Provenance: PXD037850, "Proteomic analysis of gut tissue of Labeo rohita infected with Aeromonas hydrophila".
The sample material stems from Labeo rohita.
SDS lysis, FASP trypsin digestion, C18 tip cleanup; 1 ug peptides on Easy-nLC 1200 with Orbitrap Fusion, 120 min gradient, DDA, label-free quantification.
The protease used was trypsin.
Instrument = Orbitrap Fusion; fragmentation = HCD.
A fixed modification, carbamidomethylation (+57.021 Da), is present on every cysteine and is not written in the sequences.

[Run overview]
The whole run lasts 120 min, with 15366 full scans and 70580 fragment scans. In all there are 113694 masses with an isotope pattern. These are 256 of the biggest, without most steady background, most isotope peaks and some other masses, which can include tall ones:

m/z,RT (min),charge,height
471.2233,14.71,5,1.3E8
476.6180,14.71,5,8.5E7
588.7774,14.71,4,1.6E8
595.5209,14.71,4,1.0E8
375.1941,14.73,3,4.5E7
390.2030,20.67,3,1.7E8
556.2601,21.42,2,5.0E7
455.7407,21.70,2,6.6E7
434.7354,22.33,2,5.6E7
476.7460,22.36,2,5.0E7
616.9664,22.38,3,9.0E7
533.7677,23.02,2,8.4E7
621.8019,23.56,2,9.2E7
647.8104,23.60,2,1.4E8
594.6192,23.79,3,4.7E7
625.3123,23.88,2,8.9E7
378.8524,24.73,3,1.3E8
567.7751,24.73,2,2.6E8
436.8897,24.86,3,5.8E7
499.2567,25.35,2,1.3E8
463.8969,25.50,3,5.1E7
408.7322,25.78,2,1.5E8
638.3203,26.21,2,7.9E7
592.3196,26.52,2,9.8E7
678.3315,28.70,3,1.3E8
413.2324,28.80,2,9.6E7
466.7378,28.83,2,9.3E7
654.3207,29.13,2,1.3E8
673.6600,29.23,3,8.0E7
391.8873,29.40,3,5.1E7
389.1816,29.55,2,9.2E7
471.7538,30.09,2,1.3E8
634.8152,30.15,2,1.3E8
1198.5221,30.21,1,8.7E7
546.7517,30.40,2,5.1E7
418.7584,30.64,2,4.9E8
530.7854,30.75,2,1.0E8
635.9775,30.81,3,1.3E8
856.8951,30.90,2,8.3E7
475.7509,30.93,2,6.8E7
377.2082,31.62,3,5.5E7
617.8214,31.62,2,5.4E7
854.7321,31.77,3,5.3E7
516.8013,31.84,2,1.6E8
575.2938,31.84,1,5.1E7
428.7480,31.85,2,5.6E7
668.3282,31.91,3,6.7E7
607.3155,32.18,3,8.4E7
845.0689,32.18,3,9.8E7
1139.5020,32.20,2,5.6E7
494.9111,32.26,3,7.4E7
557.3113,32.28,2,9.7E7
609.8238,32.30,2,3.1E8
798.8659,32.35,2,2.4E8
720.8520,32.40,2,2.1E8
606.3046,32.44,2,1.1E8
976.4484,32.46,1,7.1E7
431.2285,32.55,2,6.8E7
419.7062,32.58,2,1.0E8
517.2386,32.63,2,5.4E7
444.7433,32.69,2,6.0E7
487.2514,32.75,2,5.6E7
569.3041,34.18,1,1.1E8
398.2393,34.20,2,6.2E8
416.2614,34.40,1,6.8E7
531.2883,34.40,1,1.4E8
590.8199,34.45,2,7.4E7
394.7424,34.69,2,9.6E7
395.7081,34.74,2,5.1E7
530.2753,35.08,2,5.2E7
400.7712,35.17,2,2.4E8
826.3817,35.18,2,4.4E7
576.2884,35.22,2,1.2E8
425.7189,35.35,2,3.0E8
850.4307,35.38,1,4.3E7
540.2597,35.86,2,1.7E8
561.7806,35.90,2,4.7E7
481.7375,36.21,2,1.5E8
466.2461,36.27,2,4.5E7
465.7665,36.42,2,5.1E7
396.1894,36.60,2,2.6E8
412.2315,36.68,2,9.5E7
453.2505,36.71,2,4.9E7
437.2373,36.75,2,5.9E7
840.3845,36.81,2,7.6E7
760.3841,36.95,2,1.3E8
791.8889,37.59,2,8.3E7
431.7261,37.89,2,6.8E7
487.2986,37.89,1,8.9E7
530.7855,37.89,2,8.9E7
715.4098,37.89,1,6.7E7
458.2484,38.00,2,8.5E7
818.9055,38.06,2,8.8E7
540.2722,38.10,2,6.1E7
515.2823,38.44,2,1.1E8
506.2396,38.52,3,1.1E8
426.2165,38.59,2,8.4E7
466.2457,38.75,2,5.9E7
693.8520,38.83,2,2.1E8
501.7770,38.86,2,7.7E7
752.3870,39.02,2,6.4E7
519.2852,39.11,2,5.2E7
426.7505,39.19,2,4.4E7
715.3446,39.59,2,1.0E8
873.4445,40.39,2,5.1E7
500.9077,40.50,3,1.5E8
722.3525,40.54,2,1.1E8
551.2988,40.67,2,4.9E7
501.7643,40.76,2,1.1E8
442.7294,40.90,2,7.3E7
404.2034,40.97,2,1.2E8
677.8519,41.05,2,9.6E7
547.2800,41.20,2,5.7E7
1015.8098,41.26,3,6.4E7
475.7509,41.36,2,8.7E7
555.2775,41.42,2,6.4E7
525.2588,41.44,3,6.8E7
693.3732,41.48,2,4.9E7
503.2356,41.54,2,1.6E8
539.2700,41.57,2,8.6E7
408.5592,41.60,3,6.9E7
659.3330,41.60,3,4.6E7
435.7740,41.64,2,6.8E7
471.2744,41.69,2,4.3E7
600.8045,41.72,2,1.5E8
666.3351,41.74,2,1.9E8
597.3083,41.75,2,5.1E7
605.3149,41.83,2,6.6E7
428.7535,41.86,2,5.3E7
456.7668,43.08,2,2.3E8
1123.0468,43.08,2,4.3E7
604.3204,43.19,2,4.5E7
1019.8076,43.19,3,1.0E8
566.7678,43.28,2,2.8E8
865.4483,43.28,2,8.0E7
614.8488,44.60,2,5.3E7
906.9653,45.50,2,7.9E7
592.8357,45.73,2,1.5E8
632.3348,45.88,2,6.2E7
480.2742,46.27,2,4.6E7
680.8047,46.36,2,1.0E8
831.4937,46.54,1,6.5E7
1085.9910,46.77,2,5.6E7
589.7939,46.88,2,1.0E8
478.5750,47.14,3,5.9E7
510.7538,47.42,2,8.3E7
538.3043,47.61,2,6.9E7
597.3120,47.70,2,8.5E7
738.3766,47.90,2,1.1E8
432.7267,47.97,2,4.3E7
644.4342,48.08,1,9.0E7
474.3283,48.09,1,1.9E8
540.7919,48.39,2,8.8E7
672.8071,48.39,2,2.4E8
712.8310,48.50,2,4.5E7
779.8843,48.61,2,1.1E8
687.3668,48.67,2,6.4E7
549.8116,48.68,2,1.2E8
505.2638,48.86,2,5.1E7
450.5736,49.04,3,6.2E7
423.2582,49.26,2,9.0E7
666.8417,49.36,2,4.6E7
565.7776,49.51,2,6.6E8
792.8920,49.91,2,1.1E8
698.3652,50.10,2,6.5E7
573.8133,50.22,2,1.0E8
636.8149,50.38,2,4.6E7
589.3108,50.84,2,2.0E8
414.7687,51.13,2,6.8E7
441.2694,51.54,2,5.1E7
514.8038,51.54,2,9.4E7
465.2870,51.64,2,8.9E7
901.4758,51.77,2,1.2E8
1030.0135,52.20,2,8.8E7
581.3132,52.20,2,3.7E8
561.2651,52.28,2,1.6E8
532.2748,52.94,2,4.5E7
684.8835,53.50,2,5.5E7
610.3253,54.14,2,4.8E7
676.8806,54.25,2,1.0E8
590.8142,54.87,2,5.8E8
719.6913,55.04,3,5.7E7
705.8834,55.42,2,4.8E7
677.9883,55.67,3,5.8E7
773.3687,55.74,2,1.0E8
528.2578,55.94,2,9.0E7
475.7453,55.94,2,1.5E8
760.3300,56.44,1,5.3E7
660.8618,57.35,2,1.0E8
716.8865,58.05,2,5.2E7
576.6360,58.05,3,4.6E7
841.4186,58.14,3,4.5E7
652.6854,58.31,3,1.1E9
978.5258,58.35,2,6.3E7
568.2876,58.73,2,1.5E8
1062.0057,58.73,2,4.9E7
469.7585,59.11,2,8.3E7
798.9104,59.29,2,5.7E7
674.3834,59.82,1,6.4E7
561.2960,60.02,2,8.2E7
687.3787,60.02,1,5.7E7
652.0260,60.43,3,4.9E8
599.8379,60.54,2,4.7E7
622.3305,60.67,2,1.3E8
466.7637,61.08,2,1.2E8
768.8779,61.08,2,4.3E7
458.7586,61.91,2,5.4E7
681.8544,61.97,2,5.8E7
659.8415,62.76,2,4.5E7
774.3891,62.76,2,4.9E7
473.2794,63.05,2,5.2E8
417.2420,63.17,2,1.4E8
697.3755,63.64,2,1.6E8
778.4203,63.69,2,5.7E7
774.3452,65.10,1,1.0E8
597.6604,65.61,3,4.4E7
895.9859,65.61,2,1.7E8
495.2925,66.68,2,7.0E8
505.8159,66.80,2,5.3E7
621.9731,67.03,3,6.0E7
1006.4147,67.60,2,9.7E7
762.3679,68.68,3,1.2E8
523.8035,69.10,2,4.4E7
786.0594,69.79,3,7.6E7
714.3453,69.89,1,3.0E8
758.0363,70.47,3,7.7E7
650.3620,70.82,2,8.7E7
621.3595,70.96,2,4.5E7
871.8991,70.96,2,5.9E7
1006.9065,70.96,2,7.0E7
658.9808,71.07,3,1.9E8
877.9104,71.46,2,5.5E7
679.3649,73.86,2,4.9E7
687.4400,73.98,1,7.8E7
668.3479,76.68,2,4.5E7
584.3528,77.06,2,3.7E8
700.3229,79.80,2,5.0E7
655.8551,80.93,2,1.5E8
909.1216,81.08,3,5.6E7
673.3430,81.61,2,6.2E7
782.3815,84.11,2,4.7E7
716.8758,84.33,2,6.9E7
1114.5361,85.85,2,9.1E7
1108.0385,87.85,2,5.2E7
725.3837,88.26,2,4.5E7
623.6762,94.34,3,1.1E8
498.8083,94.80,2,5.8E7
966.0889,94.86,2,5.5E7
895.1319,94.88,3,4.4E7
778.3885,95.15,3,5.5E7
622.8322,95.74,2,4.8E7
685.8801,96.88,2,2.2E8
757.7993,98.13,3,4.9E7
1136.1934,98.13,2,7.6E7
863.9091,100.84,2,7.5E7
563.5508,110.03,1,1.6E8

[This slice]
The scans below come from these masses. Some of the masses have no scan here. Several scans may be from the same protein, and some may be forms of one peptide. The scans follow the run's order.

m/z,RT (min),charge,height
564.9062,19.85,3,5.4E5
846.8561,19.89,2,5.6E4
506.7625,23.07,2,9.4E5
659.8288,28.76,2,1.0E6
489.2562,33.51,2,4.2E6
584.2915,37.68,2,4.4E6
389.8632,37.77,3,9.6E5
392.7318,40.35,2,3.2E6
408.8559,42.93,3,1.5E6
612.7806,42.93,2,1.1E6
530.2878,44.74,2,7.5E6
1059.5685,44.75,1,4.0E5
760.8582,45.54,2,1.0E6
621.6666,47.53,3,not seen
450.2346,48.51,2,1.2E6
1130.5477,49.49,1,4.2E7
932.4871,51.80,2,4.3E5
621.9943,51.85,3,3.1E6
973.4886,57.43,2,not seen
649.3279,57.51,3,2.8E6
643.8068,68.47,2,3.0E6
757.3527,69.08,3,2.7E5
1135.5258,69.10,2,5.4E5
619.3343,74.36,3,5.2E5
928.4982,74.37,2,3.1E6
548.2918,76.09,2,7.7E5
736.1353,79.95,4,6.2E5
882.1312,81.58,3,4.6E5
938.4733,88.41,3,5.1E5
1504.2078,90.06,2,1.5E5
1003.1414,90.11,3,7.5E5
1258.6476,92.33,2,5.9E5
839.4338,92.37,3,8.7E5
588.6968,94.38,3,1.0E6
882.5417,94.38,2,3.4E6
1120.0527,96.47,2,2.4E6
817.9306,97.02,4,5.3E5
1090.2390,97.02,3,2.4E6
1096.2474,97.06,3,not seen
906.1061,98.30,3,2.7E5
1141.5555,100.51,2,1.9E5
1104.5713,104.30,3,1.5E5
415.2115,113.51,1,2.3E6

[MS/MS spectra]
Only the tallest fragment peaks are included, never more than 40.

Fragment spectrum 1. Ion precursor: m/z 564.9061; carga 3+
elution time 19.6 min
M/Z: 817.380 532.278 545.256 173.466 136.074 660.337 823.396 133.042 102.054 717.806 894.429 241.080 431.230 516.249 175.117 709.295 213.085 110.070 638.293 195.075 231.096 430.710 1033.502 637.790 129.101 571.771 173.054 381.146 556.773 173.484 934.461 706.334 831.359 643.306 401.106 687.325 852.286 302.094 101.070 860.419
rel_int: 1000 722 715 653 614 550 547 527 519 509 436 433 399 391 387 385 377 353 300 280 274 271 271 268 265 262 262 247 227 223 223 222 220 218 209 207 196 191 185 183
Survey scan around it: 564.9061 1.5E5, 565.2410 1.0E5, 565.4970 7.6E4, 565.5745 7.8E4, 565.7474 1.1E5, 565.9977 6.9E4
Proposed sequence: EECDQHAYQTQQR (prob. 0.99)
Source protein: Large ribosomal subunit protein eL6 (ROHU_016959, A0A498NHY4)
What each peak is: y4+ = 532.278; Y immonium = 136.074; y5+ = 660.337; y6+ = 823.396; C(cam) immonium = 133.042; a1+ = 102.054; y11++ = 717.806; y7+ = 894.429; b2-H2O+ = 241.080; y3+ = 431.230; y8++ = 516.249; y1+ = 175.117; y11-NH3++ = 709.295; H immonium = 110.070; y10++ isotope = 638.293; a2+ = 231.096; y10++ = 637.790; internal DQH = 381.146; y5-NH3+ = 643.306; b3-H2O+ = 401.106; b7-H2O+ = 852.286; Q immonium = 101.070

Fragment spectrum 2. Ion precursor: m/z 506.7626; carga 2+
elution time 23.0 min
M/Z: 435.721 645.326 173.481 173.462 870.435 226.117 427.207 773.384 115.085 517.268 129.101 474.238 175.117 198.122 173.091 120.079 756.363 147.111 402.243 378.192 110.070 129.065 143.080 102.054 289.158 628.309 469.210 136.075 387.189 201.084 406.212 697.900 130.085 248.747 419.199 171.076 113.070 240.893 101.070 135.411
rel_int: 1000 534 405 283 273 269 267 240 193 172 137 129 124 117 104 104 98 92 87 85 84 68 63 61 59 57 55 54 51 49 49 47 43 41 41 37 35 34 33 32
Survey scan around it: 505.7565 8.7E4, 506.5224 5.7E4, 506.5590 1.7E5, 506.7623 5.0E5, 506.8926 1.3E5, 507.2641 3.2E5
Proposed sequence: AAPQQDLNR (prob. 0.99)
Source protein: Type I cytoskeletal 19-like protein (ROHU_035781, A0A498L9U1)
What each peak is: y7++ = 435.721; y5+ = 645.326; y7+ = 870.435; internal PQ = 226.117; y7-NH3++ = 427.207; y6+ = 773.384; a2+ = 115.085; y4+ = 517.268; y1+ = 175.117; internal PQ-CO = 198.122; y6-NH3+ = 756.363; y3+ = 402.243; y6-H2O++ = 378.192; b2+ = 143.080; y2+ = 289.158; Q immonium = 101.070

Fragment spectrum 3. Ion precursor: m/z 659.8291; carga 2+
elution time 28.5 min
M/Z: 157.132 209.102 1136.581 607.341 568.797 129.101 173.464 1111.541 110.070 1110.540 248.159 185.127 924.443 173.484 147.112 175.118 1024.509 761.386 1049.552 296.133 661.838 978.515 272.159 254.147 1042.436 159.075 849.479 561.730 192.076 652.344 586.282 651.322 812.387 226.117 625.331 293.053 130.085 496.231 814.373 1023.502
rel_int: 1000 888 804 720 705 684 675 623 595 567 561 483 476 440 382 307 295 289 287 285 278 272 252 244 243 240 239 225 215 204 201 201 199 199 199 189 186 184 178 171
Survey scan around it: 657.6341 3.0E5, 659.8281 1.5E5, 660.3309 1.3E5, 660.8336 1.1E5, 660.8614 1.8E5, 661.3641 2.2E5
Proposed sequence: AHSVYGGGLGGSTR (prob. 0.90)
Source protein: Type I cytoskeletal 19-like protein (ROHU_035781, A0A498L9U1)
What each peak is: b2+ = 209.102; y12+ isotope = 1111.541; H immonium = 110.070; y12+ = 1110.540; y10+ = 924.443; y1+ = 175.118; y9+ = 761.386; b3+ = 296.133; precursor-NH3++ = 651.322; y11+ = 1023.502

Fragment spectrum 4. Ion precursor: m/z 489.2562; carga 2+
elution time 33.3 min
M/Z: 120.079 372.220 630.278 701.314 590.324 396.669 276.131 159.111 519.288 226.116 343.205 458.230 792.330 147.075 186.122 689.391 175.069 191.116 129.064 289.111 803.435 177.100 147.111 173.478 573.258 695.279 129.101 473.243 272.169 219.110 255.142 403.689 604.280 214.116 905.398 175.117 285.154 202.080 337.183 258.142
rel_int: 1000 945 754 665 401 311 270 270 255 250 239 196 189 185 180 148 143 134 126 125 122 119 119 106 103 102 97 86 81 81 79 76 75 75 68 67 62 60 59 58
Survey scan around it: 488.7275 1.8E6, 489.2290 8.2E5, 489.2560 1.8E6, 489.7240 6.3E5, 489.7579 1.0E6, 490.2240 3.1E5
Proposed sequence: SSNVAFPQK (prob. 0.99)
Source protein: Type I cytoskeletal 19-like protein (ROHU_035781, A0A498L9U1)
What each peak is: F immonium = 120.079; y3+ = 372.220; y5+ = 590.324; y4+ = 519.288; internal PQ = 226.116; a2+ = 147.075; internal NV-CO = 186.122; y6+ = 689.391; b2+ = 175.069; internal AF-CO = 191.116; b3+ = 289.111; y7+ = 803.435; y1+ = 147.111; y1-H2O+ = 129.101; internal AF = 219.110; internal NV = 214.116; internal NVA = 285.154; internal SN = 202.080; y2-NH3+ = 258.142

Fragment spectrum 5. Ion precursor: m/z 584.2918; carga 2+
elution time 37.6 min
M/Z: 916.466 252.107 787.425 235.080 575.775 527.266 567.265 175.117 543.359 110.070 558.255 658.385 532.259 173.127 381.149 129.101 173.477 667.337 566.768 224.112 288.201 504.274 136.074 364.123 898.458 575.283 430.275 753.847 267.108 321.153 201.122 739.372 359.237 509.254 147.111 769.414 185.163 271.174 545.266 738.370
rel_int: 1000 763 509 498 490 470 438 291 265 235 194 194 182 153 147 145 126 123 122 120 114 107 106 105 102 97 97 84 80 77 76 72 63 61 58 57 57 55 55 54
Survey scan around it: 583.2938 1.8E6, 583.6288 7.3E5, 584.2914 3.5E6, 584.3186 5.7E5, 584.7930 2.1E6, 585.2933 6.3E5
Proposed sequence: NHEEDLAALR (prob. 0.99)
Source protein: Type I cytoskeletal 19-like protein (ROHU_035781, A0A498L9U1)
What each peak is: y8+ = 916.466; b2+ = 252.107; y7+ = 787.425; b2-NH3+ = 235.080; precursor-NH3++ = 575.775; y9++ = 527.266; y1+ = 175.117; y5+ = 543.359; H immonium = 110.070; y6+ = 658.385; b3+ = 381.149; a2+ = 224.112; y2+ = 288.201; b3-NH3+ = 364.123; y8-H2O+ = 898.458; precursor-H2O++ = 575.283; y4+ = 430.275; internal HE = 267.108; y3+ = 359.237; y7-H2O+ = 769.414; y2-NH3+ = 271.174

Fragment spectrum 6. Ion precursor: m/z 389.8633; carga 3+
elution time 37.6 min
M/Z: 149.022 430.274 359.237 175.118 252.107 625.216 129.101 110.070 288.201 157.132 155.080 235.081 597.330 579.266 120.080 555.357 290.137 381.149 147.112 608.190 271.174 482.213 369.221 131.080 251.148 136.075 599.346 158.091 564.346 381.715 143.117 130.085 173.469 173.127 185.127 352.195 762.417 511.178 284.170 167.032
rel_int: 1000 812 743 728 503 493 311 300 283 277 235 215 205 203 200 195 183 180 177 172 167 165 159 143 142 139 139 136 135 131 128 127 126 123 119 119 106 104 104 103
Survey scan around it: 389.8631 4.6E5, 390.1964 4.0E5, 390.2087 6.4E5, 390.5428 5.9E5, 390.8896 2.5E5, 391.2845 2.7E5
Same neutral mass as scan 5, in a different charge state and at about the same time. Recurring here: that scan's b2+, b3+, y1+, y2+, y3+ and y4+.
Proposed sequence: NHEEDLAALR (prob. 0.99)
Source protein: Type I cytoskeletal 19-like protein (ROHU_035781, A0A498L9U1)
What each peak is: y4+ = 430.274; y3+ = 359.237; y1+ = 175.118; b2+ = 252.107; b5+ = 625.216; H immonium = 110.070; y2+ = 288.201; internal LA-CO = 157.132; b2-NH3+ = 235.081; b3+ = 381.149; b5-NH3+ = 608.190; y2-NH3+ = 271.174; y1-NH3+ = 158.091; internal LA = 185.127; internal HEED = 511.178

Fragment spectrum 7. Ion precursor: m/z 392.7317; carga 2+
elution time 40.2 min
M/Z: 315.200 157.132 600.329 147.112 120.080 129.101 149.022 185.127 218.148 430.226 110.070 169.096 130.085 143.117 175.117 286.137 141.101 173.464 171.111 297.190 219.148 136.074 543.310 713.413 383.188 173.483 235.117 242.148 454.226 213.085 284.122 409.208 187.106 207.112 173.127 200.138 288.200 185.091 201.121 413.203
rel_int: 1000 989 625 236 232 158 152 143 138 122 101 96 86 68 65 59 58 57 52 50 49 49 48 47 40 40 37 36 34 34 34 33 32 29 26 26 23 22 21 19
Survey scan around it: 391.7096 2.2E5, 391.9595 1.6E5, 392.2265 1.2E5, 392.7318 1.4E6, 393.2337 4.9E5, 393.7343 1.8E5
Proposed sequence: ALGLDPAK (prob. 0.99)
Source protein: Large ribosomal subunit protein eL6 (ROHU_016959, A0A498NHY4)
What each peak is: y3+ = 315.200; a2+ = 157.132; y6+ = 600.329; y1+ = 147.112; y1-H2O+ = 129.101; b2+ = 185.127; y2+ = 218.148; y4+ = 430.226; internal PA = 169.096; y1-NH3+ = 130.085; internal LG-CO = 143.117; internal GLD = 286.137; internal PA-CO = 141.101; internal LG = 171.111; y3-H2O+ = 297.190; y5+ = 543.310; y7+ = 713.413; internal GLDP = 383.188; b3+ = 242.148; internal DP = 213.085; internal DPA = 284.122; y2-H2O+ = 200.138; internal DP-CO = 185.091; y2-NH3+ = 201.121; y4-NH3+ = 413.203

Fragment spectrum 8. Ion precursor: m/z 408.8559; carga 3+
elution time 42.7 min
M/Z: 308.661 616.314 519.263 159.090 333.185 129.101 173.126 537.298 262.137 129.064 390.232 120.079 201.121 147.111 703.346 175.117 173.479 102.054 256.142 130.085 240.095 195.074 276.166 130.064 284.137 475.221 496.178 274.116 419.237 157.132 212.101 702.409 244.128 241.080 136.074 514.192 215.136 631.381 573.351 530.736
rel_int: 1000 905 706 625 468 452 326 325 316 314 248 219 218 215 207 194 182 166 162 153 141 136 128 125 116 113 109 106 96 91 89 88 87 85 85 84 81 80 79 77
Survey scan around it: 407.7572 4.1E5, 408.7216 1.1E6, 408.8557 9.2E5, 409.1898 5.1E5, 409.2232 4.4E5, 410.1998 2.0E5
Proposed sequence: EQEDWFKDK (prob. 0.99)
Source protein: Type I cytoskeletal 19-like protein (ROHU_035781, A0A498L9U1)
What each peak is: W immonium = 159.090; y1-H2O+ = 129.101; y4+ = 537.298; y2+ = 262.137; y3+ = 390.232; F immonium = 120.079; y1+ = 147.111; a1+ = 102.054; y1-NH3+ = 130.085; b2-H2O+ = 240.095; y7-H2O++ = 475.221; y2-H2O+ = 244.128; b2-NH3+ = 241.080

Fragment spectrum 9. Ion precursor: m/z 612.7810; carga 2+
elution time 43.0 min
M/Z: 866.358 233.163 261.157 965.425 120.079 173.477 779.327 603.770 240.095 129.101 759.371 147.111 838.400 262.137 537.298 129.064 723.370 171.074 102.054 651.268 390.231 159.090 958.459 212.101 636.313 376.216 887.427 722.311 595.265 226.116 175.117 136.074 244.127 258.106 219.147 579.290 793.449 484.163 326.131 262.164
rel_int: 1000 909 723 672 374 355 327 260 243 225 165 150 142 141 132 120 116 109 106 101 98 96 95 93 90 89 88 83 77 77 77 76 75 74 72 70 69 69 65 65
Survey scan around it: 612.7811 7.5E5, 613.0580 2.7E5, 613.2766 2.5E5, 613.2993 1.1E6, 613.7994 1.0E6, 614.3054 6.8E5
Same neutral mass as scan 8, at another charge and at about the same time. The peaks in common include that scan's y1+, y2+, y3+ and y4+.
Proposed sequence: EQEDWFKDK (prob. 0.99)
Source protein: Type I cytoskeletal 19-like protein (ROHU_035781, A0A498L9U1)
What each peak is: F immonium = 120.079; precursor-H2O++ = 603.770; b2-H2O+ = 240.095; y1-H2O+ = 129.101; y1+ = 147.111; y6+ = 838.400; y2+ = 262.137; y4+ = 537.298; y5+ = 723.370; a1+ = 102.054; y3+ = 390.231; W immonium = 159.090; y2-H2O+ = 244.127; b2+ = 258.106; b4-H2O+ = 484.163
Likely interfering peptide: LFVSGACDASAK, charge 2, m/z 613.30; its peaks: b2+ = 261.157; y4+ = 376.216; y6+ = 651.268; y7+ = 722.311; y8+ = 779.327; y9+ = 866.358; y10+ = 965.425

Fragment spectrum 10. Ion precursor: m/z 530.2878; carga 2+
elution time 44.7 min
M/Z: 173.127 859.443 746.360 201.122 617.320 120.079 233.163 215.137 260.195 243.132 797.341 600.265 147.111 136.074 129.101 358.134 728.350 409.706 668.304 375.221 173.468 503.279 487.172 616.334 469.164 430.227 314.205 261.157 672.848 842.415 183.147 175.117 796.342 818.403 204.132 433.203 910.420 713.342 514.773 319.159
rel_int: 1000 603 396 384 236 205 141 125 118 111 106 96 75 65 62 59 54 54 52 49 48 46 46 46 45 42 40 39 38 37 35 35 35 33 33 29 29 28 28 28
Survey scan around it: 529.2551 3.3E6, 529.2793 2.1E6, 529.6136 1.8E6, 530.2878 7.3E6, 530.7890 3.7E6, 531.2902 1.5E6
Proposed sequence: SLLENQDIK (prob. 0.99)
Source protein: Type I cytoskeletal 19-like protein (ROHU_035781, A0A498L9U1)
What each peak is: a2+ = 173.127; y7+ = 859.443; y6+ = 746.360; b2+ = 201.122; y5+ = 617.320; internal LE-CO = 215.137; y2+ = 260.195; internal LE = 243.132; y1+ = 147.111; y1-H2O+ = 129.101; internal NQD = 358.134; y6-H2O+ = 728.350; y3+ = 375.221; y4+ = 503.279; internal ENQD = 487.172; y7++ = 430.227; b3+ = 314.205; y7-NH3+ = 842.415

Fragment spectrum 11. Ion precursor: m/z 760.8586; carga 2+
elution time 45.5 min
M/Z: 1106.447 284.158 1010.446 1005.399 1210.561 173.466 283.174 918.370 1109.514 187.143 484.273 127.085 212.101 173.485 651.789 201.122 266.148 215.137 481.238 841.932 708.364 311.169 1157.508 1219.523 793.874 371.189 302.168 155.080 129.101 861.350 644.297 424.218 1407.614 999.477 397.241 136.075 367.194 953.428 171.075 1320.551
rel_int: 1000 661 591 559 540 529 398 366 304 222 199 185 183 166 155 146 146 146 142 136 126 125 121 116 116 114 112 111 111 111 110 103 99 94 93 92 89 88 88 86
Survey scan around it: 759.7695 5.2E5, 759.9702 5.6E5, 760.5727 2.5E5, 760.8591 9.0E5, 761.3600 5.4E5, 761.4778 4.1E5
Proposed sequence: ISTITSGGCYGGGYK (prob. 0.99)
Source protein: Type I cytoskeletal 19-like protein (ROHU_035781, A0A498L9U1)
What each peak is: y11+ = 1106.447; b3-H2O+ = 284.158; y10+ = 1005.399; y9+ = 918.370; internal TI-CO = 187.143; y13-H2O++ = 651.789; b2+ = 201.122; internal TI = 215.137; y5+ = 481.238; y12+ = 1219.523; b3+ = 302.168; y1-H2O+ = 129.101; y8+ = 861.350; y6+ = 644.297; y4+ = 424.218; y14+ = 1407.614; b4-H2O+ = 397.241; Y immonium = 136.075; y3+ = 367.194

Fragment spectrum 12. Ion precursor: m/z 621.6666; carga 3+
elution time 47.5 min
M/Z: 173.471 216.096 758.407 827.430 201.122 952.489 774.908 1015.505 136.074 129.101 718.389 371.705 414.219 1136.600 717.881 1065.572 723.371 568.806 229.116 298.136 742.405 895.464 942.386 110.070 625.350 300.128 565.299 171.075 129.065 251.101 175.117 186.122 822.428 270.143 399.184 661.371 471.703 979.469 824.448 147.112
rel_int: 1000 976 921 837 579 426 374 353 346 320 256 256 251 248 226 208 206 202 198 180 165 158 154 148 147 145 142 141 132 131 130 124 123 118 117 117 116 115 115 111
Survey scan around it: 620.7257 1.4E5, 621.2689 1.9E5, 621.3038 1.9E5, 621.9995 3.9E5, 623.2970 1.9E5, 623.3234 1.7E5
Proposed sequence: TNVNGGAIAIGHPLGASGTR (prob. 0.99)
Source protein: Large ribosomal subunit protein eL6 (ROHU_016959, A0A498NHY4)
What each peak is: b2+ = 216.096; y8+ = 758.407; y10+ = 952.489; y17++ = 774.908; y16++ isotope = 718.389; y12+ = 1136.600; y16++ = 717.881; y11+ = 1065.572; y12++ = 568.806; b3-NH3+ = 298.136; y9+ = 895.464; H immonium = 110.070; y13++ = 625.350; internal NGGA = 300.128; internal GA = 129.065; y1+ = 175.117; y18++ = 824.448

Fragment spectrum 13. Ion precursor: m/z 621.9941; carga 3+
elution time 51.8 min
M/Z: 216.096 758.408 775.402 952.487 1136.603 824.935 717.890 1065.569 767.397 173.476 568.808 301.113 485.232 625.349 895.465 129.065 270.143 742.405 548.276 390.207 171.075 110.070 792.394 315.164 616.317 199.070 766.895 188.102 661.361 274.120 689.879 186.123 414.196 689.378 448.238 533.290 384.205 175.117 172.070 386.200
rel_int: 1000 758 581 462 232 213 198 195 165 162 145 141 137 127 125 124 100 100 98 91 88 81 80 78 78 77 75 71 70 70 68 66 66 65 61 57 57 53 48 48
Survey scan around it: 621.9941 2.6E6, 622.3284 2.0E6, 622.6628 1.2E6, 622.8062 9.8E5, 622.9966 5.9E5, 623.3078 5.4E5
Relative to scan 12, the neutral mass is about 0.98 Da heavier. Shared peaks include that scan's y8+, y9+, y10+, y11+, y12+, y12++, y13++ and y16++. Moved by the same mass, divided by the ion's charge: that scan's y17++ to 775.402, y18++ to 824.935.
Proposed sequence: TNVN[+0.9840]GGAIAIGHPLGASGTR (prob. 0.99)
Source protein: Large ribosomal subunit protein eL6 (ROHU_016959, A0A498NHY4)
What each peak is: b2+ = 216.096; y8+ = 758.408; y17++ = 775.402; y10+ = 952.487; y12+ = 1136.603; y18++ = 824.935; y16++ = 717.890; y11+ = 1065.569; y12++ = 568.808; internal N[+0.9840]GGA = 301.113; y13++ = 625.349; y9+ = 895.465; internal GA = 129.065; y6+ = 548.276; H immonium = 110.070; b3+ = 315.164; precursor-NH3+++ = 616.317; b2-NH3+ = 199.070; y17-NH3++ = 766.895; a2+ = 188.102; y7+ = 661.361; y15++ isotope = 689.879; y15++ = 689.378; y9++ = 448.238; y11++ = 533.290; y1+ = 175.117

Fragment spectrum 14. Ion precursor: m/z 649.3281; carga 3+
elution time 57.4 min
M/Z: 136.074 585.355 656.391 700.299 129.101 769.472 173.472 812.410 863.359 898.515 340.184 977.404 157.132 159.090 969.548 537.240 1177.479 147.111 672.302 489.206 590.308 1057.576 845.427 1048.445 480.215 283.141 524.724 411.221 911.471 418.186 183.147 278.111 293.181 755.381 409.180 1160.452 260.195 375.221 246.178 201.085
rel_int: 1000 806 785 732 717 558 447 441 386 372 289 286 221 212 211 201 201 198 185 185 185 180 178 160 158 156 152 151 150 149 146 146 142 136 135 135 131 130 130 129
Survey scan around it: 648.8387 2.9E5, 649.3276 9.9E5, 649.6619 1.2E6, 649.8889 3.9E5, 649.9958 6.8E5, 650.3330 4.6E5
Proposed sequence: AAHEAGYYNAEIAPIEVK (prob. 0.99)
Source protein: Large ribosomal subunit protein eL6 (ROHU_016959, A0A498NHY4)
What each peak is: Y immonium = 136.074; y5+ = 585.355; y6+ = 656.391; b7+ = 700.299; y1-H2O+ = 129.101; y7+ = 769.472; b8+ = 863.359; y8+ = 898.515; internal PIE = 340.184; b9+ = 977.404; y9+ = 969.548; b6+ = 537.240; b11+ = 1177.479; y1+ = 147.111; b13-H2O++ = 672.302; b9++ = 489.206; b10+ = 1048.445; b5+ = 480.215; b10++ = 524.724; internal EIAP = 411.221; internal YN = 278.111; y5++ = 293.181; b4+ = 409.180; b11-NH3+ = 1160.452; y3+ = 375.221; y2+ = 246.178; internal EA = 201.085

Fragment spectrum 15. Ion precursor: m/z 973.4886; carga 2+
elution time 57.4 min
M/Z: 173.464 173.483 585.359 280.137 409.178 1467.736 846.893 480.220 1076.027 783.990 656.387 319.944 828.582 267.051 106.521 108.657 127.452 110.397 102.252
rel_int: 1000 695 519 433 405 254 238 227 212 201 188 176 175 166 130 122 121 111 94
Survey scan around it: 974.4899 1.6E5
The same neutral mass as scan 14, at another charge and at about the same time. Recurring here: scan 14's b4+, b5+, y5+ and y6+.
Proposed sequence: AAHEAGYYNAEIAPIEVK (prob. 0.90)
Source protein: Large ribosomal subunit protein eL6 (ROHU_016959, A0A498NHY4)
What each peak is: y5+ = 585.359; b3+ = 280.137; b4+ = 409.178; b5+ = 480.220; y6+ = 656.387

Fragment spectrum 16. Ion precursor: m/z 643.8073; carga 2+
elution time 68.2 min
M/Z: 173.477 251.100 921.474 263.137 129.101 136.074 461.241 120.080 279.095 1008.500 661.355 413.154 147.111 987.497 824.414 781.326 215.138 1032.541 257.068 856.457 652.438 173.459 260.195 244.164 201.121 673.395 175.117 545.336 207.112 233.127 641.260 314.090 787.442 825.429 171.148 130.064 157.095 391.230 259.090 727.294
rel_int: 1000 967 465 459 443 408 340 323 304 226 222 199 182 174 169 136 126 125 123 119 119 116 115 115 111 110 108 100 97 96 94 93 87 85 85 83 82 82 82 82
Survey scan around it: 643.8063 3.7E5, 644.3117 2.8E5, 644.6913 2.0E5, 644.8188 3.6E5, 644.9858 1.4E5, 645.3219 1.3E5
Proposed sequence: DYSPYWNTIK (prob. 0.99)
Source protein: Type I cytoskeletal 19-like protein (ROHU_035781, A0A498L9U1)
What each peak is: a2+ = 251.100; y7+ = 921.474; y1-H2O+ = 129.101; Y immonium = 136.074; y7++ = 461.241; b2+ = 279.095; y8+ = 1008.500; y5+ = 661.355; y1+ = 147.111; y6+ = 824.414; internal TI = 215.138; y2+ = 260.195

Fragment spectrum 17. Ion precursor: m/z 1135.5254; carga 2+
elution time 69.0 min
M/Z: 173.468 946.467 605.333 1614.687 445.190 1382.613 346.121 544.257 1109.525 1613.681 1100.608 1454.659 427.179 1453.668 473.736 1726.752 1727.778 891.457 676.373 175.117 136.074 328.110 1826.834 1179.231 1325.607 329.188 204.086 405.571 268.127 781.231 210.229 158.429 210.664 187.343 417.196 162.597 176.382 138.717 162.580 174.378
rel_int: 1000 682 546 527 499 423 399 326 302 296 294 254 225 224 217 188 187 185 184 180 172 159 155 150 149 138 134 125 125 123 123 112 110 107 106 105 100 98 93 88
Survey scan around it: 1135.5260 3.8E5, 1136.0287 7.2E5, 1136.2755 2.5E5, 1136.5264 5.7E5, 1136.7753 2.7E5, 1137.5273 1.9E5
Proposed sequence: ESEVVLCAGSESMSQAPYAVR (prob. 0.99)
Source protein: Large ribosomal subunit protein eL6 (ROHU_016959, A0A498NHY4)
What each peak is: y5+ = 605.333; y15+ isotope = 1614.687; b4+ = 445.190; y13+ = 1382.613; b3+ = 346.121; b5+ = 544.257; y10+ = 1109.525; y15+ = 1613.681; b4-H2O+ = 427.179; y14+ = 1453.668; y16+ = 1726.752; y8+ = 891.457; y6+ = 676.373; y1+ = 175.117; Y immonium = 136.074; b3-H2O+ = 328.110; y12+ = 1325.607; a4+ = 417.196

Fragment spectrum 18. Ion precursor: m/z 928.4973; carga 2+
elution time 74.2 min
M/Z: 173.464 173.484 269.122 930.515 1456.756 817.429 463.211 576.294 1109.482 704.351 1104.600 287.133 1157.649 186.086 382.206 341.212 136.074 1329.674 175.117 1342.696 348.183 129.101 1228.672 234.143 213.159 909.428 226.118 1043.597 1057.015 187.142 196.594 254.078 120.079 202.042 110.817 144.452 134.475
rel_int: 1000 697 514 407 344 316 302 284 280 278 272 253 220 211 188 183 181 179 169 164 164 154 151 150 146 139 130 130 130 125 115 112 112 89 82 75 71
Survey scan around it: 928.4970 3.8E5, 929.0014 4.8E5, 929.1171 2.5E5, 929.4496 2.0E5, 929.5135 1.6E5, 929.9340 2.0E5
Proposed sequence: NATINNANILLQIDNSK (prob. 0.99)
Source protein: Type I cytoskeletal 19-like protein (ROHU_035781, A0A498L9U1)
What each peak is: b3-H2O+ = 269.122; y8+ = 930.515; y13+ = 1456.756; y7+ = 817.429; y4+ = 463.211; y5+ = 576.294; y6+ = 704.351; b3+ = 287.133; y10+ = 1157.649; b2+ = 186.086; b4-H2O+ = 382.206; internal NIL = 341.212; y3+ = 348.183; y1-H2O+ = 129.101; y11+ = 1228.672; y2+ = 234.143; b9-NH3+ = 909.428; y9+ = 1043.597

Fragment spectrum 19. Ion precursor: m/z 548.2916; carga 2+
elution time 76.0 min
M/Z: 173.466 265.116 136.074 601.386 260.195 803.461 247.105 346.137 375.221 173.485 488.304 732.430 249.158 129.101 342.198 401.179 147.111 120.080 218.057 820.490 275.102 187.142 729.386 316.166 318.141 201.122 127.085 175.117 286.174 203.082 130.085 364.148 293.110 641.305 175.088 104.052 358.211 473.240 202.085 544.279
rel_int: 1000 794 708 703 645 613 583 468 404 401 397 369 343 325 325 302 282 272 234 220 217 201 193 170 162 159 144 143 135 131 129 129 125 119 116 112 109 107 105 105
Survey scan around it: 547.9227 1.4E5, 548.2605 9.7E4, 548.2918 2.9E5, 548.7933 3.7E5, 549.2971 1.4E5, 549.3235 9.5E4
Proposed sequence: EYAMLLDIK (prob. 0.99)
Source protein: Type I cytoskeletal 19-like protein (ROHU_035781, A0A498L9U1)
What each peak is: a2+ = 265.116; Y immonium = 136.074; y5+ = 601.386; y2+ = 260.195; y7+ = 803.461; b3-H2O+ = 346.137; y3+ = 375.221; y4+ = 488.304; y6+ = 732.430; y1-H2O+ = 129.101; internal LLD = 342.198; y1+ = 147.111; b2-H2O+ = 275.102; internal AML = 316.166; internal AM = 203.082; y1-NH3+ = 130.085; b3+ = 364.148; b2+ = 293.110; internal AM-CO = 175.088; M immonium = 104.052; internal MLL = 358.211; internal MLLD = 473.240

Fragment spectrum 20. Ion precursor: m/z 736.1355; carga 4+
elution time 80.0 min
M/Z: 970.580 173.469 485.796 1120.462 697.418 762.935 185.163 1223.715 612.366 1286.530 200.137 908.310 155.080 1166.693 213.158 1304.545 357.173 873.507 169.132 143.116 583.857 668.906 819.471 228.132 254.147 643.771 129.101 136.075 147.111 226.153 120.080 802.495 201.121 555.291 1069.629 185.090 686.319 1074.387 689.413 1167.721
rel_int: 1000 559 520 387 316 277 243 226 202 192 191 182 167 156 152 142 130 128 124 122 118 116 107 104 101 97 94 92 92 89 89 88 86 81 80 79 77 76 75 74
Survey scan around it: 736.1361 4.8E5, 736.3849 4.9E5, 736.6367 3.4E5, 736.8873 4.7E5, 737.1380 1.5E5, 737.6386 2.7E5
Proposed sequence: IVSYHTSGCDPSIMGIGPVPAITEALKK (prob. 0.90)
Source protein: Large ribosomal subunit protein eL6 (ROHU_016959, A0A498NHY4)
What each peak is: y9+ = 970.580; y9++ = 485.796; b10+ = 1120.462; y14++ = 697.418; y15++ = 762.935; a2+ = 185.163; y12+ = 1223.715; y12++ = 612.366; b12-H2O+ = 1286.530; internal GP = 155.080; y11+ = 1166.693; b2+ = 213.158; b12+ = 1304.545; y11++ = 583.857; y13++ = 668.906; y16++ = 819.471; internal GIG = 228.132; internal GPV = 254.147; b12-H2O++ = 643.771; y1-H2O+ = 129.101; Y immonium = 136.075; y1+ = 147.111; y7+ = 802.495; internal SI = 201.121; internal PS = 185.090; y6+ = 689.413

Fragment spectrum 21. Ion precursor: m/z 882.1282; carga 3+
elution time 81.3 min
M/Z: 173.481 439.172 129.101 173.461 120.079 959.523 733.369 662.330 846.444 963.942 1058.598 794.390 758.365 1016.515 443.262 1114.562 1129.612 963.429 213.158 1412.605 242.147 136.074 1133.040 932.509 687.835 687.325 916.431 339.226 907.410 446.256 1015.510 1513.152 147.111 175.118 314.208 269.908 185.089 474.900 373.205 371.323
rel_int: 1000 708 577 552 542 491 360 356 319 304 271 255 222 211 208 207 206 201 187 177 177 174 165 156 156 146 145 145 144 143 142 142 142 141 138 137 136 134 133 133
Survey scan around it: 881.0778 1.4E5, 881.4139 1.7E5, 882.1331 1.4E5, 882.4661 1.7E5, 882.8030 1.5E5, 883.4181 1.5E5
Proposed sequence: KGGTVTAANASGVSDGAAAVIIASEDALK (prob. 0.90)
Source protein: Large ribosomal subunit protein eL6 (ROHU_016959, A0A498NHY4)
What each peak is: y1-H2O+ = 129.101; y9+ = 959.523; y7+ = 733.369; y6+ = 662.330; y8+ = 846.444; y10+ = 1058.598; b18++ = 758.365; b5+ = 443.262; b13+ = 1114.562; y11+ = 1129.612; internal AAV = 242.147; b16++ = 687.325; y4+ = 446.256; b12+ = 1015.510; y1+ = 147.111; y3-NH3+ = 314.208; internal TVTA = 373.205

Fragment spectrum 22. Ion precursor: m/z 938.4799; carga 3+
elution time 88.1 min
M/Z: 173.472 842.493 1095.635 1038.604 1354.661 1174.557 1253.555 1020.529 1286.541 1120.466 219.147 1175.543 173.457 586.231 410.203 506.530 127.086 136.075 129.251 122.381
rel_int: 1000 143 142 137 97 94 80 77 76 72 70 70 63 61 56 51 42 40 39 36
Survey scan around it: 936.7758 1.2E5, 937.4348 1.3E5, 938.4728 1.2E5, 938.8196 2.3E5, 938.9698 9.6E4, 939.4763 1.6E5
Against scan 20, the neutral mass is about 128.10 Da lighter. The peaks in common include that scan's b10+. Moved by the same mass: scan 20's y9+ to 842.493 (y8+ here), y11+ to 1038.604 (y10+ here), y12+ to 1095.635 (y11+ here).
Proposed sequence: IVSYHTSGCDPSIMGIGPVPAITEALK (prob. 0.60)
Source protein: Large ribosomal subunit protein eL6 (ROHU_016959, A0A498NHY4), if the peptide is right
What each peak is: y8+ = 842.493; y11+ = 1095.635; y10+ = 1038.604; b12-H2O+ = 1286.541; b10+ = 1120.466; Y immonium = 136.075

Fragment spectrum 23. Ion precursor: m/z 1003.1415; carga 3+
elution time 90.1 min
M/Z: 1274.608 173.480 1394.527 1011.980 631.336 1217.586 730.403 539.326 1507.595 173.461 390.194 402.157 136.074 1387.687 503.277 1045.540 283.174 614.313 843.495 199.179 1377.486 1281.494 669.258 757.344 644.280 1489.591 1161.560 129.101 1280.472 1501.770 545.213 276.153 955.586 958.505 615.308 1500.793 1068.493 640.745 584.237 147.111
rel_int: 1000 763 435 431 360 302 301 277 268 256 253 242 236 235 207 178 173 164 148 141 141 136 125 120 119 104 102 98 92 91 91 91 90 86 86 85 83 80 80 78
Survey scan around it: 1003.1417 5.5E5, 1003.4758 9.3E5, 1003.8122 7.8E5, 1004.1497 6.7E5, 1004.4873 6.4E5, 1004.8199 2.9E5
Proposed sequence: GGYGGGYGGGYGGGYGGILIGGDSDLVQLNEK (prob. 0.99)
Source protein: Type I cytoskeletal 19-like protein (ROHU_035781, A0A498L9U1)
What each peak is: y12+ = 1274.608; b17+ = 1394.527; y5+ = 631.336; y11+ = 1217.586; y6+ = 730.403; b18+ = 1507.595; y3+ = 390.194; Y immonium = 136.074; y13+ = 1387.687; y4+ = 503.277; y9+ = 1045.540; y5-NH3+ = 614.313; y7+ = 843.495; b8+ = 669.258; b18-H2O+ = 1489.591; y24-NH3++ = 1161.560; y1-H2O+ = 129.101; b15+ = 1280.472; y2+ = 276.153; y8+ = 958.505; y14+ = 1500.793; y1+ = 147.111

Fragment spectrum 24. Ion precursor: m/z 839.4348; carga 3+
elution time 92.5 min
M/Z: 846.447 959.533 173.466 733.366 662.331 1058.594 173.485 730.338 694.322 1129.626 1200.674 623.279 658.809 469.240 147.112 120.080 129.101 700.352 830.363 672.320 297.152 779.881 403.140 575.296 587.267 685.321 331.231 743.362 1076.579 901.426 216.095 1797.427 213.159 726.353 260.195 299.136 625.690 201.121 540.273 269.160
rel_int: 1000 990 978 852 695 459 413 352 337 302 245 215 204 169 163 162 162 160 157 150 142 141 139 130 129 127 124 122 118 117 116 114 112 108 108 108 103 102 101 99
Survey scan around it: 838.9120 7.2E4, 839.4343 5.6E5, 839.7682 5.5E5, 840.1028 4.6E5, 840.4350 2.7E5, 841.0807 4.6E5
Against scan 21, the neutral mass is about 128.08 Da lighter. The peaks in common include scan 21's y1+, y6+, y7+, y8+, y9+, y10+ and y11+.
Proposed sequence: GGTVTAANASGVSDGAAAVIIASEDALK (prob. 0.99)
Source protein: Large ribosomal subunit protein eL6 (ROHU_016959, A0A498NHY4)
What each peak is: y8+ = 846.447; y9+ = 959.533; y7+ = 733.366; y6+ = 662.331; y10+ = 1058.594; y11+ = 1129.626; y12+ = 1200.674; b6-H2O+ = 469.240; y1+ = 147.112; y1-H2O+ = 129.101; b8+ = 672.320; b4-H2O+ = 297.152; internal ASED = 403.140; y5+ = 575.296; y3+ = 331.231; b9+ = 743.362; b3+ = 216.095; internal VI = 213.159; y2+ = 260.195; internal TV = 201.121; b7-H2O+ = 540.273

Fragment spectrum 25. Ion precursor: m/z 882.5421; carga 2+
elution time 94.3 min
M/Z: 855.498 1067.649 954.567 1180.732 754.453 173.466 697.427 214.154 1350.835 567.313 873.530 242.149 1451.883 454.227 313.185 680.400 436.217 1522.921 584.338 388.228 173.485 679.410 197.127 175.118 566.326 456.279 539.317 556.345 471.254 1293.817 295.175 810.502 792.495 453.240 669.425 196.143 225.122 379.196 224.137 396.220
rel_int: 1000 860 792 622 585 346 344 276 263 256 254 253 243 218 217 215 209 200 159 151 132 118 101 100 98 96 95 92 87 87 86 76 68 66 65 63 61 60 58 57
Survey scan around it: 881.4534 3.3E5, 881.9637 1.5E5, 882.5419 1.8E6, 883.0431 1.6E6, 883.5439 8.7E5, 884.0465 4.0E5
Proposed sequence: QLATGLLLVTGPLVVNR (prob. 0.99)
Source protein: Large ribosomal subunit protein eL6 (ROHU_016959, A0A498NHY4)
What each peak is: y8+ = 855.498; b11+ = 1067.649; y9+ = 954.567; y11+ = 1180.732; y7+ = 754.453; a2+ = 214.154; y13+ = 1350.835; b6-NH3+ = 567.313; precursor-H2O++ = 873.530; b2+ = 242.149; y14+ = 1451.883; b5-NH3+ = 454.227; b3+ = 313.185; b7-NH3+ = 680.400; y15+ = 1522.921; b6+ = 584.338; y3+ = 388.228; b7-H2O+ = 679.410; y1+ = 175.118; b6-H2O+ = 566.326; a6+ = 556.345; b5+ = 471.254; y12+ = 1293.817; b3-H2O+ = 295.175; b8+ = 810.502; b8-H2O+ = 792.495; b5-H2O+ = 453.240; b2-NH3+ = 225.122; b2-H2O+ = 224.137; b4-H2O+ = 396.220

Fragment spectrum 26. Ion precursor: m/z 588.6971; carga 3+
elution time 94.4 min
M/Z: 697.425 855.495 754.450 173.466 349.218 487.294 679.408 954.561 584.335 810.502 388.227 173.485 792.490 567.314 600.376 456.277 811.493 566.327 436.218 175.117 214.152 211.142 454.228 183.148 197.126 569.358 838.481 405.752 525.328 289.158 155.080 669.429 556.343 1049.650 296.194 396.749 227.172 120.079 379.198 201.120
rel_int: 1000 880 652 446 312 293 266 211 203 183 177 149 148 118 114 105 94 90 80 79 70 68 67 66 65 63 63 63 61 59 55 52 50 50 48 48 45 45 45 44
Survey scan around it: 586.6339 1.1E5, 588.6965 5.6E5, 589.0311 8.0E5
Same neutral mass as scan 25, in a different charge state and at about the same time. Shared peaks include that scan's b6+, b8+, y1+, y3+, y7+, y8+ and y9+.
Proposed sequence: QLATGLLLVTGPLVVNR (prob. 0.99)
Source protein: Large ribosomal subunit protein eL6 (ROHU_016959, A0A498NHY4)
What each peak is: b7+ = 697.425; y8+ = 855.495; y7+ = 754.450; y6++ = 349.218; y4+ = 487.294; b7-H2O+ = 679.408; y9+ = 954.561; b6+ = 584.335; b8+ = 810.502; y3+ = 388.227; b8-H2O+ = 792.490; b6-NH3+ = 567.314; y5+ = 600.376; b6-H2O+ = 566.327; y1+ = 175.117; a2+ = 214.152; internal PL = 211.142; b5-NH3+ = 454.228; internal PL-CO = 183.148; y2+ = 289.158; internal GP = 155.080; a6+ = 556.343; internal LL = 227.172; internal VT = 201.120

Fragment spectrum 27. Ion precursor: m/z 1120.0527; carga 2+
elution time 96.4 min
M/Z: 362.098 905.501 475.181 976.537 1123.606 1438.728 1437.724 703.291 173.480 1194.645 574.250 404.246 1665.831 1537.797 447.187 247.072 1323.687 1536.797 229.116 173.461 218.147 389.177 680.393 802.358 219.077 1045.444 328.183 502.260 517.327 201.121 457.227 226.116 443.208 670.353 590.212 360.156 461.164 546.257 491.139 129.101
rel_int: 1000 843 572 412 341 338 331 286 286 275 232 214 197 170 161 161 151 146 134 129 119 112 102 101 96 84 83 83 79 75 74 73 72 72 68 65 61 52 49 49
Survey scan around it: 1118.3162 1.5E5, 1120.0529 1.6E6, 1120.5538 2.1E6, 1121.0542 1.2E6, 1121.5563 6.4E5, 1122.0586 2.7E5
Proposed sequence: DMDLVEVNEAFAPQYLSVAK (prob. 0.99)
Source protein: Large ribosomal subunit protein eL6 (ROHU_016959, A0A498NHY4)
What each peak is: b3+ = 362.098; y8+ = 905.501; b4+ = 475.181; y9+ = 976.537; y10+ = 1123.606; y13+ isotope = 1438.728; y13+ = 1437.724; b6+ = 703.291; y11+ = 1194.645; b5+ = 574.250; y4+ = 404.246; y15+ = 1665.831; y14+ isotope = 1537.797; a4+ = 447.187; b2+ = 247.072; y12+ = 1323.687; y14+ = 1536.797; internal DL = 229.116; y2+ = 218.147; internal PQY = 389.177; y6+ = 680.393; b7+ = 802.358; a2+ = 219.077; b9+ = 1045.444; internal DLV = 328.183; internal PQYL = 502.260; y5+ = 517.327; y2-NH3+ = 201.121; internal DLVE = 457.227; internal PQ = 226.116; internal MDL = 360.156; a5+ = 546.257; y1-H2O+ = 129.101

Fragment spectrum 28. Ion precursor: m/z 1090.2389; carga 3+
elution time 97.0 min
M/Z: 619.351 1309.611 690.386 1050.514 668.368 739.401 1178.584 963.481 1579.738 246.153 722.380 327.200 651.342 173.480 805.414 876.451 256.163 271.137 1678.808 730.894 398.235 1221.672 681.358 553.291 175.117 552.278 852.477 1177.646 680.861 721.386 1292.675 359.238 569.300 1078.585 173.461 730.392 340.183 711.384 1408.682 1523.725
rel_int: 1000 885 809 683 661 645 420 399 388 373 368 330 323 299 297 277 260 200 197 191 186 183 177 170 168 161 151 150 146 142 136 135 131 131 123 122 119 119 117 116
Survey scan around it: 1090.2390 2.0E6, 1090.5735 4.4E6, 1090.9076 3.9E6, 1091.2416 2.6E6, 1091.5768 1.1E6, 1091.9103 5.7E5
Proposed sequence: AALAAGNVAPELVNSVIVGNVMQSSADAPYIAR (prob. 0.99)
Source protein: Large ribosomal subunit protein eL6 (ROHU_016959, A0A498NHY4)
What each peak is: y5+ = 619.351; y12+ = 1309.611; y6+ = 690.386; y10+ = 1050.514; b8+ = 668.368; b9+ = 739.401; y9+ = 963.481; y15+ = 1579.738; y2+ = 246.153; b9-NH3+ = 722.380; b4+ = 327.200; b8-NH3+ = 651.342; y7+ = 805.414; y8+ = 876.451; b3+ = 256.163; internal GNV = 271.137; y16+ = 1678.808; b5+ = 398.235; internal PELVN = 553.291; y1+ = 175.117; b7-NH3+ = 552.278; b13+ = 1177.646; b9-H2O+ = 721.386; y3+ = 359.238; b7+ = 569.300; b12+ = 1078.585; internal PEL = 340.183; y13+ = 1408.682

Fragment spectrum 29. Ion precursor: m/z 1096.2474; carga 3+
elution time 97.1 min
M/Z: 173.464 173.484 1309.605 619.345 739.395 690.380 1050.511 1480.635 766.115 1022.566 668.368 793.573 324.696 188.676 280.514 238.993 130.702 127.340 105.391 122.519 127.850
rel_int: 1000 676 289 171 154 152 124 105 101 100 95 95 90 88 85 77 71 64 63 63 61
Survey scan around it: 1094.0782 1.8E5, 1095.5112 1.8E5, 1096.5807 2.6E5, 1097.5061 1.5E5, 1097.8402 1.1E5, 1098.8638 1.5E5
Proposed sequence: AALAAGNVAP[+15.9949]ELVNSVIVGNVMQSSADAPYIAR selected as M+2 (prob. 0.55)
Source protein: Large ribosomal subunit protein eL6 (ROHU_016959, A0A498NHY4), if the peptide is right
What each peak is: y12+ = 1309.605; y5+ = 619.345; b9+ = 739.395; y6+ = 690.380; y10+ = 1050.511; b8+ = 668.368

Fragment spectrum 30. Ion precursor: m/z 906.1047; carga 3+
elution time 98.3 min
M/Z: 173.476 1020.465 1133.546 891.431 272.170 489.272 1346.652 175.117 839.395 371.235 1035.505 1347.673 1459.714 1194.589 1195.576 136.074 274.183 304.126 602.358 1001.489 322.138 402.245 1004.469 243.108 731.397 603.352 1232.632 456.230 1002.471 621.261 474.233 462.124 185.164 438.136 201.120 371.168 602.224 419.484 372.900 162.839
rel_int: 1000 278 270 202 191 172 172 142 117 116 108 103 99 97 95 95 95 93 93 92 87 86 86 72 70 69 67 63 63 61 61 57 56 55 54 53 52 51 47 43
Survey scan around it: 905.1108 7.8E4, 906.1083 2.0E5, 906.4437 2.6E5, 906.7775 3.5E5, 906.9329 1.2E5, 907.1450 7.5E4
Proposed sequence: YSAMLASYQNQINVLECELSQVR (prob. 0.99)
Source protein: Type I cytoskeletal 19-like protein (ROHU_035781, A0A498L9U1)
What each peak is: y8+ = 1020.465; y9+ = 1133.546; y7+ = 891.431; y4+ = 489.272; y11+ = 1346.652; y1+ = 175.117; Y immonium = 136.074; y2+ = 274.183; b3-H2O+ = 304.126; y5+ = 602.358; b3+ = 322.138; y3+ = 402.245; internal QN = 243.108; y6+ = 731.397; y10+ = 1232.632; y8-H2O+ = 1002.471; internal LS = 201.120

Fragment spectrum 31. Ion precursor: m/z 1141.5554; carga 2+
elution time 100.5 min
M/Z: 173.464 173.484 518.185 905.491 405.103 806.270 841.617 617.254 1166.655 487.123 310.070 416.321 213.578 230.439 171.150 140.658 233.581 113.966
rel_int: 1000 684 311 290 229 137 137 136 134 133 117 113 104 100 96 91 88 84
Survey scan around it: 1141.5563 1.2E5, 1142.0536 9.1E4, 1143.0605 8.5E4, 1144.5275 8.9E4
Proposed sequence: [+43.0058]-DMDLVEVNEAFAPQYLSVAK (prob. 0.35)
Source protein: Large ribosomal subunit protein eL6 (ROHU_016959, A0A498NHY4), if the peptide is right
What each peak is: b4+ = 518.185; y8+ = 905.491; b3+ = 405.103; b5+ = 617.254

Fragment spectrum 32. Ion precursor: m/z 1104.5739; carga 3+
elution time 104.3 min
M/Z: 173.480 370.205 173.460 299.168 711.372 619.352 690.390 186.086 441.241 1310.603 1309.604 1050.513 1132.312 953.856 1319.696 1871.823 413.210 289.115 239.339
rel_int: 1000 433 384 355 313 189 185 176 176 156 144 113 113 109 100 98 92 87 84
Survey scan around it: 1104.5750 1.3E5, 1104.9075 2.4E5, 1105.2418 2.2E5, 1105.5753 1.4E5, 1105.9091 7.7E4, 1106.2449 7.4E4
Proposed sequence: [+43.0058]-AALAAGNVAPELVNSVIVGNVMQSSADAPYIAR (prob. 0.40)
Source protein: Large ribosomal subunit protein eL6 (ROHU_016959, A0A498NHY4), if the peptide is right
What each peak is: b4+ = 370.205; b3+ = 299.168; b8+ = 711.372; y5+ = 619.352; y6+ = 690.390; b2+ = 186.086; b5+ = 441.241; y12+ isotope = 1310.603; y12+ = 1309.604; y10+ = 1050.513

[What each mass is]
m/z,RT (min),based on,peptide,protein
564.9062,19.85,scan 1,EECDQHAYQTQQR,Large ribosomal subunit protein eL6 (A0A498NHY4)
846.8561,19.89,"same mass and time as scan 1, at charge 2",EECDQHAYQTQQR,Large ribosomal subunit protein eL6 (A0A498NHY4)
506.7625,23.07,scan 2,AAPQQDLNR,Type I cytoskeletal 19-like protein (A0A498L9U1)
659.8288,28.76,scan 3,AHSVYGGGLGGSTR,Type I cytoskeletal 19-like protein (A0A498L9U1)
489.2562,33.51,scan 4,SSNVAFPQK,Type I cytoskeletal 19-like protein (A0A498L9U1)
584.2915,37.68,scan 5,NHEEDLAALR,Type I cytoskeletal 19-like protein (A0A498L9U1)
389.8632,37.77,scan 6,NHEEDLAALR,Type I cytoskeletal 19-like protein (A0A498L9U1)
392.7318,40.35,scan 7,ALGLDPAK,Large ribosomal subunit protein eL6 (A0A498NHY4)
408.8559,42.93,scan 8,EQEDWFKDK,Type I cytoskeletal 19-like protein (A0A498L9U1)
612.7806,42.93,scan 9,EQEDWFKDK,Type I cytoskeletal 19-like protein (A0A498L9U1)
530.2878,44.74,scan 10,SLLENQDIK,Type I cytoskeletal 19-like protein (A0A498L9U1)
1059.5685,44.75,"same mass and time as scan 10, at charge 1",SLLENQDIK,Type I cytoskeletal 19-like protein (A0A498L9U1)
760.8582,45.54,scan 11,ISTITSGGCYGGGYK,Type I cytoskeletal 19-like protein (A0A498L9U1)
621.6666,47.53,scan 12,TNVNGGAIAIGHPLGASGTR,Large ribosomal subunit protein eL6 (A0A498NHY4)
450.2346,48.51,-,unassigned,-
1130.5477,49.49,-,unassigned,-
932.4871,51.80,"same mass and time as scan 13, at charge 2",TNVN[+0.9840]GGAIAIGHPLGASGTR,Large ribosomal subunit protein eL6 (A0A498NHY4)
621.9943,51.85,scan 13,TNVN[+0.9840]GGAIAIGHPLGASGTR,Large ribosomal subunit protein eL6 (A0A498NHY4)
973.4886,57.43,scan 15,AAHEAGYYNAEIAPIEVK,Large ribosomal subunit protein eL6 (A0A498NHY4)
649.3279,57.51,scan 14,AAHEAGYYNAEIAPIEVK,Large ribosomal subunit protein eL6 (A0A498NHY4)
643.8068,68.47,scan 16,DYSPYWNTIK,Type I cytoskeletal 19-like protein (A0A498L9U1)
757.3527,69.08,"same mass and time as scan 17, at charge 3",ESEVVLCAGSESMSQAPYAVR,Large ribosomal subunit protein eL6 (A0A498NHY4)
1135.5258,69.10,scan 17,ESEVVLCAGSESMSQAPYAVR,Large ribosomal subunit protein eL6 (A0A498NHY4)
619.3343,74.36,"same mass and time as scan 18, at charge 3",NATINNANILLQIDNSK,Type I cytoskeletal 19-like protein (A0A498L9U1)
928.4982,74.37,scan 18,NATINNANILLQIDNSK,Type I cytoskeletal 19-like protein (A0A498L9U1)
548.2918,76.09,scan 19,EYAMLLDIK,Type I cytoskeletal 19-like protein (A0A498L9U1)
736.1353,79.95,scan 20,IVSYHTSGCDPSIMGIGPVPAITEALKK,Large ribosomal subunit protein eL6 (A0A498NHY4)
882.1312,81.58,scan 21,KGGTVTAANASGVSDGAAAVIIASEDALK,Large ribosomal subunit protein eL6 (A0A498NHY4)
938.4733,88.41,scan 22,IVSYHTSGCDPSIMGIGPVPAITEALK (uncertain),"Large ribosomal subunit protein eL6 (A0A498NHY4), if the peptide is right"
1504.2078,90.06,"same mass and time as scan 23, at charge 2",GGYGGGYGGGYGGGYGGILIGGDSDLVQLNEK,Type I cytoskeletal 19-like protein (A0A498L9U1)
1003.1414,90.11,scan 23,GGYGGGYGGGYGGGYGGILIGGDSDLVQLNEK,Type I cytoskeletal 19-like protein (A0A498L9U1)
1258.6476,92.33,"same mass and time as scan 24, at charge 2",GGTVTAANASGVSDGAAAVIIASEDALK,Large ribosomal subunit protein eL6 (A0A498NHY4)
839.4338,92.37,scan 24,GGTVTAANASGVSDGAAAVIIASEDALK,Large ribosomal subunit protein eL6 (A0A498NHY4)
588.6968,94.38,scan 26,QLATGLLLVTGPLVVNR,Large ribosomal subunit protein eL6 (A0A498NHY4)
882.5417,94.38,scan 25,QLATGLLLVTGPLVVNR,Large ribosomal subunit protein eL6 (A0A498NHY4)
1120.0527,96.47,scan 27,DMDLVEVNEAFAPQYLSVAK,Large ribosomal subunit protein eL6 (A0A498NHY4)
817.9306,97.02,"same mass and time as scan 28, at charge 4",AALAAGNVAPELVNSVIVGNVMQSSADAPYIAR,Large ribosomal subunit protein eL6 (A0A498NHY4)
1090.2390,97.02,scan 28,AALAAGNVAPELVNSVIVGNVMQSSADAPYIAR,Large ribosomal subunit protein eL6 (A0A498NHY4)
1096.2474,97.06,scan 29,AALAAGNVAP[+15.9949]ELVNSVIVGNVMQSSADAPYIAR selected as M+2 (uncertain),"Large ribosomal subunit protein eL6 (A0A498NHY4), if the peptide is right"
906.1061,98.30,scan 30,YSAMLASYQNQINVLECELSQVR,Type I cytoskeletal 19-like protein (A0A498L9U1)
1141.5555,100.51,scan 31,[+43.0058]-DMDLVEVNEAFAPQYLSVAK (only a guess),"Large ribosomal subunit protein eL6 (A0A498NHY4), if the peptide is right"
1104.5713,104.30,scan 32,[+43.0058]-AALAAGNVAPELVNSVIVGNVMQSSADAPYIAR (only a guess),"Large ribosomal subunit protein eL6 (A0A498NHY4), if the peptide is right"
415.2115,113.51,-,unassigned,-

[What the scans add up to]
- Scans 1, 7, 12, 13, 14, 15, 17, 20, 21, 24, 25, 26, 27 and 28: 11 peptides of Large ribosomal subunit protein eL6 (ROHU_016959, A0A498NHY4). These scans cover residues 39-71, 110-130, 177-189, 192-209, 241-269, 279-306, 313-360 and 528-544 of its 649 residues. Scans 22, 29, 31 and 32 may belong here too.
- Scans 2, 3, 4, 5, 6, 8, 9, 10, 11, 16, 18, 19, 23 and 30: 12 peptides of Type I cytoskeletal 19-like protein (ROHU_035781, A0A498L9U1). These scans cover residues 27-96, 141-150, 158-174, 232-241, 254-262, 281-289, 346-368, 377-385 and 397-405 of its 1163 residues.